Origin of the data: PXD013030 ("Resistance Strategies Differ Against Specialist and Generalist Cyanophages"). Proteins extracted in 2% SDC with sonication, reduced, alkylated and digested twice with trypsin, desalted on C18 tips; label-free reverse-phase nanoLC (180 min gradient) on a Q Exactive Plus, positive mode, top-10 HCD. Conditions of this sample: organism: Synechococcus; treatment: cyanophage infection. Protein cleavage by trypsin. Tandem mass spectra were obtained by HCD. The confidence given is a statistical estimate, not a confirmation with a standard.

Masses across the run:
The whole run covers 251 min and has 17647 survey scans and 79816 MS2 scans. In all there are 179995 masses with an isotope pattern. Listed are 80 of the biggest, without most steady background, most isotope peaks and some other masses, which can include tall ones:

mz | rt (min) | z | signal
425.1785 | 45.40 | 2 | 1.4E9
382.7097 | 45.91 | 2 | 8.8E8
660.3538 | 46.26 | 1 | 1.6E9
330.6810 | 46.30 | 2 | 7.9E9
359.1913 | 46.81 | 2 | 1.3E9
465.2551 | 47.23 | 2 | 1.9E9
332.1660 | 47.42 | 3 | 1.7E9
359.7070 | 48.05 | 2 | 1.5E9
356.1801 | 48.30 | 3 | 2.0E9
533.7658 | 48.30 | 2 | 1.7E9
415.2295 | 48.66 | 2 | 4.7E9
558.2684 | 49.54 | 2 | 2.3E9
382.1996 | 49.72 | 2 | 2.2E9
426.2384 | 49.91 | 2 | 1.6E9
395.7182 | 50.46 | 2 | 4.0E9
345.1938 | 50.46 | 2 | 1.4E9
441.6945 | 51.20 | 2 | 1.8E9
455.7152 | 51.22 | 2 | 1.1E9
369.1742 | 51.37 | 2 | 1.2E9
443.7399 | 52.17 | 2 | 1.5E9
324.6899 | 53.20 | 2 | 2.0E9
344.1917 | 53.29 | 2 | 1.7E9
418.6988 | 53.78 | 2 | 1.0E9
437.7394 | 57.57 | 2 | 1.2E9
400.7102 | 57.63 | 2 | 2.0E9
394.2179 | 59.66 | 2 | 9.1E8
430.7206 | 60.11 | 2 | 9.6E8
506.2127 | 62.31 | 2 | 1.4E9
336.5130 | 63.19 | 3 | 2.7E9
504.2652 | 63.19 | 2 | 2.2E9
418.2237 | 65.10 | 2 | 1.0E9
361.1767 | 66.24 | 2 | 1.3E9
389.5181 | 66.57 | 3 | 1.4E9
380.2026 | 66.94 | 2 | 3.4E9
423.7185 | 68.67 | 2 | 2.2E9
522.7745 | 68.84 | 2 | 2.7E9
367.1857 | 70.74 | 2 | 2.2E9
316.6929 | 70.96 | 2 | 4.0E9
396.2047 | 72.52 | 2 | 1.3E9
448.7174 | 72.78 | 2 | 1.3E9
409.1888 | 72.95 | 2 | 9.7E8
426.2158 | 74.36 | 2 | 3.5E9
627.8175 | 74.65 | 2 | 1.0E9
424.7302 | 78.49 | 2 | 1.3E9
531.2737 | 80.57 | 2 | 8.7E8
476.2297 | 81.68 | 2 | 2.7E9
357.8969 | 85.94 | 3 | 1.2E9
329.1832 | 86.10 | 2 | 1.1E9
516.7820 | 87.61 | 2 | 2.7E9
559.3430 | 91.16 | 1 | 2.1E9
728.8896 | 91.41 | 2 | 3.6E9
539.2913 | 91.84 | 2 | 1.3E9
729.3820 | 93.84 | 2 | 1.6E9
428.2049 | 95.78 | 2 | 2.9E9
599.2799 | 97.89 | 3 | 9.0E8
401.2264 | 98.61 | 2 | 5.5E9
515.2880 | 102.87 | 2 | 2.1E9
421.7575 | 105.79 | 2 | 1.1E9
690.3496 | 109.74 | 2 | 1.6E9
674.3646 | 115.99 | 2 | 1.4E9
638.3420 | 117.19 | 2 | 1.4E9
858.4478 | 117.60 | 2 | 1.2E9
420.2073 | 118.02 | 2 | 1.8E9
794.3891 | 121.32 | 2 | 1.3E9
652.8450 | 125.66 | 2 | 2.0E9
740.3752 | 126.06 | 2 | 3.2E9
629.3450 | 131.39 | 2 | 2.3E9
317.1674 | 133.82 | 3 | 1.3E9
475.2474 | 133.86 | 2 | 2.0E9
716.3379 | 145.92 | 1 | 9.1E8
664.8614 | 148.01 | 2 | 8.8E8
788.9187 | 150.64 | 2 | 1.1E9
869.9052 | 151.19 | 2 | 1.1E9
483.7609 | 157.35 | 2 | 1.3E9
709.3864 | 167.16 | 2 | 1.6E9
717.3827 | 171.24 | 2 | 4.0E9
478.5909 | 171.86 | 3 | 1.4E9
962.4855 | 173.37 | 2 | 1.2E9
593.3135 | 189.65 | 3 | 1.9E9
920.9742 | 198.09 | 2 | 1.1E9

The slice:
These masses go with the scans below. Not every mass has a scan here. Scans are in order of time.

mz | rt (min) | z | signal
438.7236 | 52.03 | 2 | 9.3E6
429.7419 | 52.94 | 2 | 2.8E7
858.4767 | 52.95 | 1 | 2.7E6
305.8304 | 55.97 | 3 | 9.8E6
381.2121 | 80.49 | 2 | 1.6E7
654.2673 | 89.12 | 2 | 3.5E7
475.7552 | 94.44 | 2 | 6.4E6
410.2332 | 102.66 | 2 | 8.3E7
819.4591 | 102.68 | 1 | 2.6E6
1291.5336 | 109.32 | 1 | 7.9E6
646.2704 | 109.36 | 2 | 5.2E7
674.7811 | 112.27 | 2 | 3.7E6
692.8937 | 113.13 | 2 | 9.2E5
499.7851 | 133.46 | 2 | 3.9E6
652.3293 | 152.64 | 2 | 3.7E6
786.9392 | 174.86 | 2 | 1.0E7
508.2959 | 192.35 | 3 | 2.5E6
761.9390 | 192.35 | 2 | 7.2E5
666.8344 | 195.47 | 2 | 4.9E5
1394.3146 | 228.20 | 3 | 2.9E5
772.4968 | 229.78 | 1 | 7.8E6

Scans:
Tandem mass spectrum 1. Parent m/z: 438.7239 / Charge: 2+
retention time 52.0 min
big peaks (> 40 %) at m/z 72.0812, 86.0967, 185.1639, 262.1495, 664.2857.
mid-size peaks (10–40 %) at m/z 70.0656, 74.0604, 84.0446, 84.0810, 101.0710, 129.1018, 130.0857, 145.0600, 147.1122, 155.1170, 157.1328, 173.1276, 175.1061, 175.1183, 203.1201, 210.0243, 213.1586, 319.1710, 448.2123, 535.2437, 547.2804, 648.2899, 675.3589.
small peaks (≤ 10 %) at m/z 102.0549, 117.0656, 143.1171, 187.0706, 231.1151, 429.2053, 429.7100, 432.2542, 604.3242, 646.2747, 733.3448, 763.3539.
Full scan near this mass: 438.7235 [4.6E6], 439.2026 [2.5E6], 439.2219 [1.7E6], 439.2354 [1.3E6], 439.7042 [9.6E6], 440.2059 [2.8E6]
Plausible peptides:
- LVESADSR | 99%
Matched peaks:
  175.1183 y1
  262.1495 y2
  448.2123 y4
  535.2437 y5
  664.2857 y6
  763.3539 y7
  213.1586 b2
  646.2747 y6-H2O
  185.1639 a2
  187.0706 internal AD
  72.0812 immonium V
  84.0446 immonium E-H2O
  86.0967 immonium L/I
  102.0549 immonium E

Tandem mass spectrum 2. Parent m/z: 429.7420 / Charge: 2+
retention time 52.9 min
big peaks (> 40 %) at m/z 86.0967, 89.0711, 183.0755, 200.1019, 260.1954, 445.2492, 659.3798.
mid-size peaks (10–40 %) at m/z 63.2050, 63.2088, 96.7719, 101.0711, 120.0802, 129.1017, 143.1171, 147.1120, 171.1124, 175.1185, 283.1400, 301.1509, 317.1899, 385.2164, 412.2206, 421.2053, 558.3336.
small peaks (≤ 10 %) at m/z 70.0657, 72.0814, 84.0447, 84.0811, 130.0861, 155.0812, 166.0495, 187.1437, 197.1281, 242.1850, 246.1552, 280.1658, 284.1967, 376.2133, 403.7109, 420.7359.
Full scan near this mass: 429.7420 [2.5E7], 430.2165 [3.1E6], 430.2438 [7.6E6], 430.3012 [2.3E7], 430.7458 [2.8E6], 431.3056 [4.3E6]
Plausible peptides:
- AQTIQAAR | 99%
Matched peaks:
  175.1185 y1
  246.1552 y2
  317.1899 y3
  445.2492 y4
  558.3336 y5
  659.3798 y6
  200.1019 b2
  301.1509 b3
  385.2164 y7-H2O²⁺
  183.0755 b2-NH3
  283.1400 b3-H2O
  420.7359 p-H2O²⁺
  84.0447 immonium Q-NH3
  86.0967 immonium L/I
  101.0711 immonium Q

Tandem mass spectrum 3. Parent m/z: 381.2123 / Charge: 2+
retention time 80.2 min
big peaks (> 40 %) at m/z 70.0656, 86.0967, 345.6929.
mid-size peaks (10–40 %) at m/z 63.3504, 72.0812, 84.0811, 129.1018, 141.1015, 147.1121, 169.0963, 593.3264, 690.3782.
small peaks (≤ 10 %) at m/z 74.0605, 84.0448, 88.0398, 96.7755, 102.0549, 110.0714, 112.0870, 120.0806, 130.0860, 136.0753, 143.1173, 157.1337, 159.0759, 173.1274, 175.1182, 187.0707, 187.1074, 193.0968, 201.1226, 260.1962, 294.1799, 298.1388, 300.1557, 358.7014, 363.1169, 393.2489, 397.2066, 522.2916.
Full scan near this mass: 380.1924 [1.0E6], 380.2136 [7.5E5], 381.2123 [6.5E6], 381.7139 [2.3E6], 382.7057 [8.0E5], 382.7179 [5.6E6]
Plausible peptides:
- APAEVFK | 99%
Matched peaks:
  147.1121 y1
  294.1799 y2
  393.2489 y3
  522.2916 y4
  593.3264 y5
  690.3782 y6
  345.6929 y6²⁺
  169.0963 b2
  129.1018 y1-H2O
  130.0860 y1-NH3
  141.1015 a2
  298.1388 internal PAE
  300.1557 internal AEV
  397.2066 internal PAEV
  70.0656 immonium P
  72.0812 immonium V
  84.0448 immonium E-H2O
  84.0811 immonium K-NH3
  102.0549 immonium E
  120.0806 immonium F

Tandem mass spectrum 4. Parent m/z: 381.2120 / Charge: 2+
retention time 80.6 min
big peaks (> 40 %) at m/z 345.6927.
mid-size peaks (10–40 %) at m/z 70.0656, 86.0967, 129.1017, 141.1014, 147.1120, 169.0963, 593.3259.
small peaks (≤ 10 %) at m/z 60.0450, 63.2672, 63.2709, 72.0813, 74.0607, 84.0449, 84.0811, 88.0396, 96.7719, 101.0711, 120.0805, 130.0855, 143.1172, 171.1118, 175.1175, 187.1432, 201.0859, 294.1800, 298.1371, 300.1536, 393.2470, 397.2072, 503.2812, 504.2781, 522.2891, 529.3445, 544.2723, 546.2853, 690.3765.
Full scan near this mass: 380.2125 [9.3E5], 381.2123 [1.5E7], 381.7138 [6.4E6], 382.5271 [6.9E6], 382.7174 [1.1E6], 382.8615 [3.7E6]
The same precursor as scan 3 and at about the same time. The peaks in common include scan 3's b2, y1, y2, y3, y4, y5, y6 and y6²⁺.
Plausible peptides:
- APAEVFK | 99%
Matched peaks:
  147.1120 y1
  294.1800 y2
  393.2470 y3
  522.2891 y4
  593.3259 y5
  690.3765 y6
  345.6927 y6²⁺
  169.0963 b2
  129.1017 y1-H2O
  130.0855 y1-NH3
  504.2781 y4-H2O
  141.1014 a2
  201.0859 internal AE
  298.1371 internal PAE
  300.1536 internal AEV
  397.2072 internal PAEV
  544.2723 internal PAEVF
  70.0656 immonium P
  72.0813 immonium V
  84.0449 immonium E-H2O
  84.0811 immonium K-NH3
  120.0805 immonium F

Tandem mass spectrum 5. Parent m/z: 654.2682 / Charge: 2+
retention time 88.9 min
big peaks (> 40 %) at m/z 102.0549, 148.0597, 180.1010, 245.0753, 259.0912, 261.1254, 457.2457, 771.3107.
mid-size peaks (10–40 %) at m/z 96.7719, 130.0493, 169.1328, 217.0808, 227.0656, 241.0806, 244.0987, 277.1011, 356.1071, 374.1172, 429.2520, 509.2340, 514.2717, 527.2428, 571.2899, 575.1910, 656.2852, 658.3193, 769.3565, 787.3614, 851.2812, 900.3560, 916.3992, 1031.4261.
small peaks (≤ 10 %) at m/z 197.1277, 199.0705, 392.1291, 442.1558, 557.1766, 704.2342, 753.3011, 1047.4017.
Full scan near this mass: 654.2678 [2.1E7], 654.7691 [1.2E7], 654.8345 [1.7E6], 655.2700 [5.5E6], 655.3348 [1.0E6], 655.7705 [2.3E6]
Plausible peptides:
- LM[Oxidation]PVGGSEEDEE | 99%
Matched peaks:
  148.0597 y1
  277.1011 y2
  392.1291 y3
  851.2812 y8
  1047.4017 y10
  261.1254 b2
  457.2457 b4
  514.2717 b5
  571.2899 b6
  658.3193 b7
  787.3614 b8
  916.3992 b9
  1031.4261 b10
  130.0493 y1-H2O
  259.0912 y2-H2O
  374.1172 y3-H2O
  197.1277 b2-CH4SO
  769.3565 b8-H2O
  429.2520 a4
  199.0705 internal SE-H2O
  217.0808 internal SE
  227.0656 internal ED-H2O
  245.0753 internal ED
  527.2428 internal PVGGSE
  102.0549 immonium E

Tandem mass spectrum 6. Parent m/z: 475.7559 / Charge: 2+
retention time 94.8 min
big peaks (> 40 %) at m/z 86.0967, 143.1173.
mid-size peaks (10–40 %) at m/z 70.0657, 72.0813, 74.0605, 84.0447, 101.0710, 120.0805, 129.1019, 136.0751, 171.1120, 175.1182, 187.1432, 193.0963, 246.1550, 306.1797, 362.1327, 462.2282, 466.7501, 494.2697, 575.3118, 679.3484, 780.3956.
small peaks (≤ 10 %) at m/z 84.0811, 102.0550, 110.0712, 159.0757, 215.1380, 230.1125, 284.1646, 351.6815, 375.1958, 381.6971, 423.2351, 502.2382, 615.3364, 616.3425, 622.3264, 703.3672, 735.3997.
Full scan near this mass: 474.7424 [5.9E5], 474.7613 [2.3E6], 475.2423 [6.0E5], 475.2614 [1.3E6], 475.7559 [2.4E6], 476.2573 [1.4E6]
Plausible peptides:
- GLTGQATFR | 99%
Matched peaks:
  175.1182 y1
  423.2351 y3
  494.2697 y4
  622.3264 y5
  679.3484 y6
  780.3956 y7
  171.1120 b2
  381.6971 y7-H2O²⁺
  143.1173 a2
  466.7501 p-H2O²⁺
  159.0757 internal TG
  187.1432 internal LT-CO
  215.1380 internal LT
  74.0605 immonium T
  84.0447 immonium Q-NH3
  86.0967 immonium L/I
  101.0710 immonium Q
  120.0805 immonium F

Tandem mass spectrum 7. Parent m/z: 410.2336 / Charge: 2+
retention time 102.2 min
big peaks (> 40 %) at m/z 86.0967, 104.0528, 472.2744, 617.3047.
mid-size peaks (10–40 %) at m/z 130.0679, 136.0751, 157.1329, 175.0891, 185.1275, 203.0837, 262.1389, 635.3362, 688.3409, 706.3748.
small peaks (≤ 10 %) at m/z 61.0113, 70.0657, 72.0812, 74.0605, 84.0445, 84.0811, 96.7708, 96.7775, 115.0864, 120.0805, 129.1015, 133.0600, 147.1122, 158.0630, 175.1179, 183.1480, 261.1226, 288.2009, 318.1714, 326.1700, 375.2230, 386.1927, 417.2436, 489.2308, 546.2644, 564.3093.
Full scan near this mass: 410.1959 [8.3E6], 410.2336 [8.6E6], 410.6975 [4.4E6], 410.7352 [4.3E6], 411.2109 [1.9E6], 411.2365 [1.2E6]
Plausible peptides:
- LAYPIDK | 99%
Matched peaks:
  147.1122 y1
  262.1389 y2
  375.2230 y3
  472.2744 y4
  635.3362 y5
  318.1714 y5²⁺
  706.3748 y6
  185.1275 b2
  129.1015 y1-H2O
  157.1329 a2
  261.1226 internal YP
  326.1700 internal PID
  489.2308 internal YPID
  70.0657 immonium P
  84.0811 immonium K-NH3
  86.0967 immonium L/I
  136.0751 immonium Y

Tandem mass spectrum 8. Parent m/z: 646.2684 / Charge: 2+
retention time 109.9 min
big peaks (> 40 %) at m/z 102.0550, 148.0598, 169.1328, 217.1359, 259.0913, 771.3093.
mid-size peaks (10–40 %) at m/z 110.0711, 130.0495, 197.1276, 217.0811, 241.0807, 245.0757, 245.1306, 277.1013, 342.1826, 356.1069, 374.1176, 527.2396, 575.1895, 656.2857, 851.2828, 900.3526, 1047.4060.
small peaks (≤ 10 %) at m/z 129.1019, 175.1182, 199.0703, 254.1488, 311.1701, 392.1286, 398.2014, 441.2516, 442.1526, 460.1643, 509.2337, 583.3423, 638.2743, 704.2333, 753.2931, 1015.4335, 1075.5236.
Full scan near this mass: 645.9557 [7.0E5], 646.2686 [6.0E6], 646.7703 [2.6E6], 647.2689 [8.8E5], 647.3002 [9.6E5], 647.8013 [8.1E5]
Relative to scan 5, this peptide measures about 16.00 Da lighter. The peaks in common include scan 5's y1, y2, y3, y8 and y10. Shifted by that mass: scan 5's b2 to 245.1306, b4 to 441.2516, b10 to 1015.4335.
Plausible peptides:
- LMPVGGSEEDEE | 99%
Matched peaks:
  148.0598 y1
  277.1013 y2
  392.1286 y3
  851.2828 y8
  1047.4060 y10
  245.1306 b2
  342.1826 b3
  441.2516 b4
  1015.4335 b10
  130.0495 y1-H2O
  259.0913 y2-H2O
  374.1176 y3-H2O
  217.1359 a2
  169.1328 internal PV-CO
  197.1276 internal PV
  199.0703 internal SE-H2O
  217.0811 internal SE
  245.0757 internal ED
  254.1488 internal PVG
  311.1701 internal PVGG
  398.2014 internal PVGGS
  527.2396 internal PVGGSE
  102.0550 immonium E

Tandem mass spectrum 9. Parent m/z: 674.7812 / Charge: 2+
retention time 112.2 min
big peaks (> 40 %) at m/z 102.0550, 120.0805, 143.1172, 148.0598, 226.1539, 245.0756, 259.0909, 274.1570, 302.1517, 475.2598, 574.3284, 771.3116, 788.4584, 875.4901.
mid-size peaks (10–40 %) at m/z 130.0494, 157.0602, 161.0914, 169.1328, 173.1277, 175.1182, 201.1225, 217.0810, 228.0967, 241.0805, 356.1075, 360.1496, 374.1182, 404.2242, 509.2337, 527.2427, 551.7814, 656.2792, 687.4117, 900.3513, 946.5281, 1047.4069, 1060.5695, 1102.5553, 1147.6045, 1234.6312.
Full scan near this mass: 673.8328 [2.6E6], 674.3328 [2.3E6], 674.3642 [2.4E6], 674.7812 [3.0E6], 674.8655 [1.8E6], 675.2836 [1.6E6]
Plausible peptides:
- [Carbamidomethyl]-LMPVGGSEEDEE | 20%
- LM[Carbamidomethyl]PVGGSEEDEE | 15%
Matched peaks, taking the likeliest candidate:
  148.0598 y1
  1047.4069 y10
  302.1517 b2
  130.0494 y1-H2O
  259.0909 y2-H2O
  374.1182 y3-H2O
  143.1172 a1
  274.1570 a2
  527.2427 internal PVGGSE
  102.0550 immonium E

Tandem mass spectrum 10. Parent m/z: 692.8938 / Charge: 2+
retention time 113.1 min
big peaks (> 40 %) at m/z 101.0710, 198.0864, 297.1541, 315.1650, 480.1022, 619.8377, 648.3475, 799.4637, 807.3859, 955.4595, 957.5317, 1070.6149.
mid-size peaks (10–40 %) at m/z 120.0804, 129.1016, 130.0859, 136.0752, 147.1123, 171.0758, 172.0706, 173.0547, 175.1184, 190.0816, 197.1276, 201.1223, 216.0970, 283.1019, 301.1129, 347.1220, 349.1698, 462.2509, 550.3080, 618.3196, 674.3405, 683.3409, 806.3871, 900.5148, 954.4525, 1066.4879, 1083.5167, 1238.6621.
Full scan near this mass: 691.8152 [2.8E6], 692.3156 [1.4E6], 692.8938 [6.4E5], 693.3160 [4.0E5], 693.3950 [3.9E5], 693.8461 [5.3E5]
Plausible peptides:
- [Carbamidomethyl]-GTVIGTPVASAQVK | 35%
Matched peaks:
  147.1123 y1
  799.4637 y8
  900.5148 y9
  957.5317 y10
  1070.6149 y11
  216.0970 b2
  315.1650 b3
  1238.6621 b13
  129.1016 y1-H2O
  130.0859 y1-NH3
  198.0864 b2-H2O
  297.1541 b3-H2O
  101.0710 immonium Q

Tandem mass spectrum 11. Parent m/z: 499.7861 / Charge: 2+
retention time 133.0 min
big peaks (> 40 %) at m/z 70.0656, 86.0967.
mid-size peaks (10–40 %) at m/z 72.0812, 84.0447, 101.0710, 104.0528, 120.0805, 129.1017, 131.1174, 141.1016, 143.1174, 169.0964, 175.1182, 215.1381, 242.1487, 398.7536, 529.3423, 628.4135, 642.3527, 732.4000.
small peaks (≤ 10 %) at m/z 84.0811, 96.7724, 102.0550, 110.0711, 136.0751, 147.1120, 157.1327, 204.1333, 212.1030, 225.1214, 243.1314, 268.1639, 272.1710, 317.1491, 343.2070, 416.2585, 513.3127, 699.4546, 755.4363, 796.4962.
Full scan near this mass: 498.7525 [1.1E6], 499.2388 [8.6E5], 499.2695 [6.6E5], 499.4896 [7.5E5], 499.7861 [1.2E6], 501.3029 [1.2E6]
Plausible peptides:
- SDPAVLALGR | 99%
Matched peaks:
  175.1182 y1
  416.2585 y4
  529.3423 y5
  628.4135 y6
  699.4546 y7
  796.4962 y8
  398.7536 y8²⁺
  141.1016 internal PA-CO
  169.0964 internal PA
  242.1487 internal ALG
  268.1639 internal PAV
  70.0656 immonium P
  72.0812 immonium V
  86.0967 immonium L/I

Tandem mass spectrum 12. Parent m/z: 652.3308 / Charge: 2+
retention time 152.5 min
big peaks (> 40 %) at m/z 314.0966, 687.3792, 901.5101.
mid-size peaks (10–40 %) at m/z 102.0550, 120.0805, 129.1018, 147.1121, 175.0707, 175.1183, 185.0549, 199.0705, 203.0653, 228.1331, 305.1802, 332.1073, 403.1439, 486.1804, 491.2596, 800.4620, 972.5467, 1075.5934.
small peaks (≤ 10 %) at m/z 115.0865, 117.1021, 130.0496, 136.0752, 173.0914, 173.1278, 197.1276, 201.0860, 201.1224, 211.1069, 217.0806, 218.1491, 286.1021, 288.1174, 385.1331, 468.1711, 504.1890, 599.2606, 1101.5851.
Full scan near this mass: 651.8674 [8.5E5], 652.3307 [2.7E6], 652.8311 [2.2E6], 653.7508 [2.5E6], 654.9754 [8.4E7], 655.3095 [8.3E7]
Plausible peptides:
- DSEATLPVWSAK | 99%
Matched peaks:
  147.1121 y1
  218.1491 y2
  305.1802 y3
  491.2596 y4
  687.3792 y6
  800.4620 y7
  901.5101 y8
  972.5467 y9
  1101.5851 y10
  203.0653 b2
  332.1073 b3
  403.1439 b4
  504.1890 b5
  129.1018 y1-H2O
  201.1224 y2-NH3
  185.0549 b2-H2O
  314.0966 b3-H2O
  385.1331 b4-H2O
  486.1804 b5-H2O
  599.2606 b6-H2O
  175.0707 a2
  173.0914 internal AT
  197.1276 internal PV
  199.0705 internal SE-H2O
  201.0860 internal EA
  217.0806 internal SE
  288.1174 internal SEA
  102.0550 immonium E

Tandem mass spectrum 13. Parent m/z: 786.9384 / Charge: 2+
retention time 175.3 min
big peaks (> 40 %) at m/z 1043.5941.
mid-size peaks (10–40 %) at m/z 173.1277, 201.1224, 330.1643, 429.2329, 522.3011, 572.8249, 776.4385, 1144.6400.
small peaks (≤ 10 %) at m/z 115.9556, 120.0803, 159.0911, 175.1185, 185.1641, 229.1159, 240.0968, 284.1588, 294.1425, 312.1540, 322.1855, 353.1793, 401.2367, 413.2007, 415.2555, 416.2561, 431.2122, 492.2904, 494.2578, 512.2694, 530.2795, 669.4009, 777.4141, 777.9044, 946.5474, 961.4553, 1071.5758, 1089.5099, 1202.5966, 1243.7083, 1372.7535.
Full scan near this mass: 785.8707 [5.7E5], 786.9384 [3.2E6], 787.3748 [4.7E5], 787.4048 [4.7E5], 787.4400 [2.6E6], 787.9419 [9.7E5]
Plausible peptides:
- TVEVTPGIGQVAVFR | 99%
Matched peaks:
  175.1185 y1
  322.1855 y2
  492.2904 y4
  776.4385 y7
  946.5474 y9
  1043.5941 y10
  522.3011 y10²⁺
  1144.6400 y11
  572.8249 y11²⁺
  1243.7083 y12
  1372.7535 y13
  201.1224 b2
  330.1643 b3
  429.2329 b4
  530.2795 b5
  312.1540 b3-H2O
  512.2694 b5-H2O
  173.1277 a2
  401.2367 a4
  229.1159 internal VE
  120.0803 immonium F

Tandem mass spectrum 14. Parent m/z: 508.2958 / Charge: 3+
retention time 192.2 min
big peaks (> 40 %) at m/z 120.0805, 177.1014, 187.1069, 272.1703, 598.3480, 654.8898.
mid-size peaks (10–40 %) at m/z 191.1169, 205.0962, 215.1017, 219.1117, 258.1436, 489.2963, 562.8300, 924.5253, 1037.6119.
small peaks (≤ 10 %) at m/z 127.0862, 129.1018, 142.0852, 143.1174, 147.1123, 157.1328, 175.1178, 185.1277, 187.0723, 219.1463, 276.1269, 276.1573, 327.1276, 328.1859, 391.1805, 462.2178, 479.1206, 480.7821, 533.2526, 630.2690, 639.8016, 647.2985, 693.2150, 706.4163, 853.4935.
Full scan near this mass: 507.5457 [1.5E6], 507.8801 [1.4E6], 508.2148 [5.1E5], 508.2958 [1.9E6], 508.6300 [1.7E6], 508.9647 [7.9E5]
Plausible peptides:
- DVIAFPLLRPEPR | 99%
Matched peaks:
  175.1178 y1
  272.1703 y2
  489.2963 y8²⁺
  562.8300 y9²⁺
  598.3480 y10²⁺
  654.8898 y11²⁺
  215.1017 b2
  328.1859 b3
  480.7821 y8-NH3²⁺
  187.1069 a2
  157.1328 internal IA-CO
  185.1277 internal IA
  191.1169 internal AF-CO
  219.1117 internal AF
  706.4163 internal PLLRPE
  120.0805 immonium F

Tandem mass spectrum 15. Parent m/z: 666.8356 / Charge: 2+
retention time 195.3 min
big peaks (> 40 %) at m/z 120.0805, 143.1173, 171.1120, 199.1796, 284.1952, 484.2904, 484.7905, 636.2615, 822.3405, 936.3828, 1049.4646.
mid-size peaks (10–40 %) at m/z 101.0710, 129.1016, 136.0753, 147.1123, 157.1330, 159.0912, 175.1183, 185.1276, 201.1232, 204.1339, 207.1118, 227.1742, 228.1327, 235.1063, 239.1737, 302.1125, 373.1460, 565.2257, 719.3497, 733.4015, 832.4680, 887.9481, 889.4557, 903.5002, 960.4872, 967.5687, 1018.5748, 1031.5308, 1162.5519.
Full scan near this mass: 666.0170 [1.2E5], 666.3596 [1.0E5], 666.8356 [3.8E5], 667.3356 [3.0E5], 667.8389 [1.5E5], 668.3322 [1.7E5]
Plausible peptides:
- VALLNWAMDN[Deamidated]GK | 95%
Matched peaks:
  147.1123 y1
  204.1339 y2
  565.2257 y5
  636.2615 y6
  822.3405 y7
  936.3828 y8
  1049.4646 y9
  1162.5519 y10
  171.1120 b2
  284.1952 b3
  129.1016 y1-H2O
  143.1173 a2
  157.1330 internal AL-CO
  185.1276 internal AL
  199.1796 internal LL-CO
  227.1742 internal LL
  228.1327 internal LN
  159.0912 immonium W

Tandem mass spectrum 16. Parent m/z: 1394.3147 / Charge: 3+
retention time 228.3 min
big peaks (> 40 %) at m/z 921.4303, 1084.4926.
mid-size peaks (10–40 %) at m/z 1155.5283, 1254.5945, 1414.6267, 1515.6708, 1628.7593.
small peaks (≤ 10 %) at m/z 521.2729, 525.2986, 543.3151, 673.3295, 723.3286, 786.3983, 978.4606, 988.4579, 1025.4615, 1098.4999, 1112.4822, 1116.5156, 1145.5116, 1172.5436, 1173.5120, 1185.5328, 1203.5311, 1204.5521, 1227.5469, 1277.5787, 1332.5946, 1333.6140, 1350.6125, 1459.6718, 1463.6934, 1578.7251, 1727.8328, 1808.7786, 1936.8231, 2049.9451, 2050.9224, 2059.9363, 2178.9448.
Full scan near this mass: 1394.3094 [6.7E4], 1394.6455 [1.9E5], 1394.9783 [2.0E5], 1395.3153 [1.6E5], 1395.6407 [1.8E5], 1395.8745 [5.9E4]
Plausible peptides:
- ITAGTVDQSDQSFLDDDQIEAGFVLTC[Carbamidomethyl]VAYPTSDC[Carbamidomethyl]TIK | 99%
Matched peaks:
  521.2729 y4
  723.3286 y6
  921.4303 y8
  1084.4926 y9
  1155.5283 y10
  1254.5945 y11
  1414.6267 y12
  1515.6708 y13
  1628.7593 y14
  1727.8328 y15
  543.3151 b6
  786.3983 b8
  988.4579 b10
  1116.5156 b11
  1203.5311 b12
  1350.6125 b13
  1463.6934 b14
  1578.7251 b15
  1808.7786 b17
  1936.8231 b18
  2049.9451 b19
  2178.9448 b20
  525.2986 b6-H2O
  1098.4999 b11-H2O
  1185.5328 b12-H2O
  1332.5946 b13-H2O

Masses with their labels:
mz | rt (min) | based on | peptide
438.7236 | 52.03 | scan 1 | LVESADSR
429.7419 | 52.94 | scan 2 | AQTIQAAR
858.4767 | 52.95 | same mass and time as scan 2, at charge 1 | AQTIQAAR
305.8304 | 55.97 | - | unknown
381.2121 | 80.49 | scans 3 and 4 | APAEVFK
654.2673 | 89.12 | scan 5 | LM[Oxidation]PVGGSEEDEE
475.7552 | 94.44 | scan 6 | GLTGQATFR
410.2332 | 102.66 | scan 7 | LAYPIDK
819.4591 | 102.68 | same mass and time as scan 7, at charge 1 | LAYPIDK
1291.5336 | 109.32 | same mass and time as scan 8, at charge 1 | LMPVGGSEEDEE
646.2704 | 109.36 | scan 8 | LMPVGGSEEDEE
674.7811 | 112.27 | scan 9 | [Carbamidomethyl]-LMPVGGSEEDEE (only a guess)
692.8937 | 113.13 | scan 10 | [Carbamidomethyl]-GTVIGTPVASAQVK (only a guess)
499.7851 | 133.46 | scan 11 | SDPAVLALGR
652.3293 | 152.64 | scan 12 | DSEATLPVWSAK
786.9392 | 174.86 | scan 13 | TVEVTPGIGQVAVFR
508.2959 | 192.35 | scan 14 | DVIAFPLLRPEPR
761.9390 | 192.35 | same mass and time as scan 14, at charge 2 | DVIAFPLLRPEPR
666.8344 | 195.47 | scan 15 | VALLNWAMDN[Deamidated]GK
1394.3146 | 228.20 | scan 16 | ITAGTVDQSDQSFLDDDQIEAGFVLTC[Carbamidomethyl]VAYPTSDC[Carbamidomethyl]TIK
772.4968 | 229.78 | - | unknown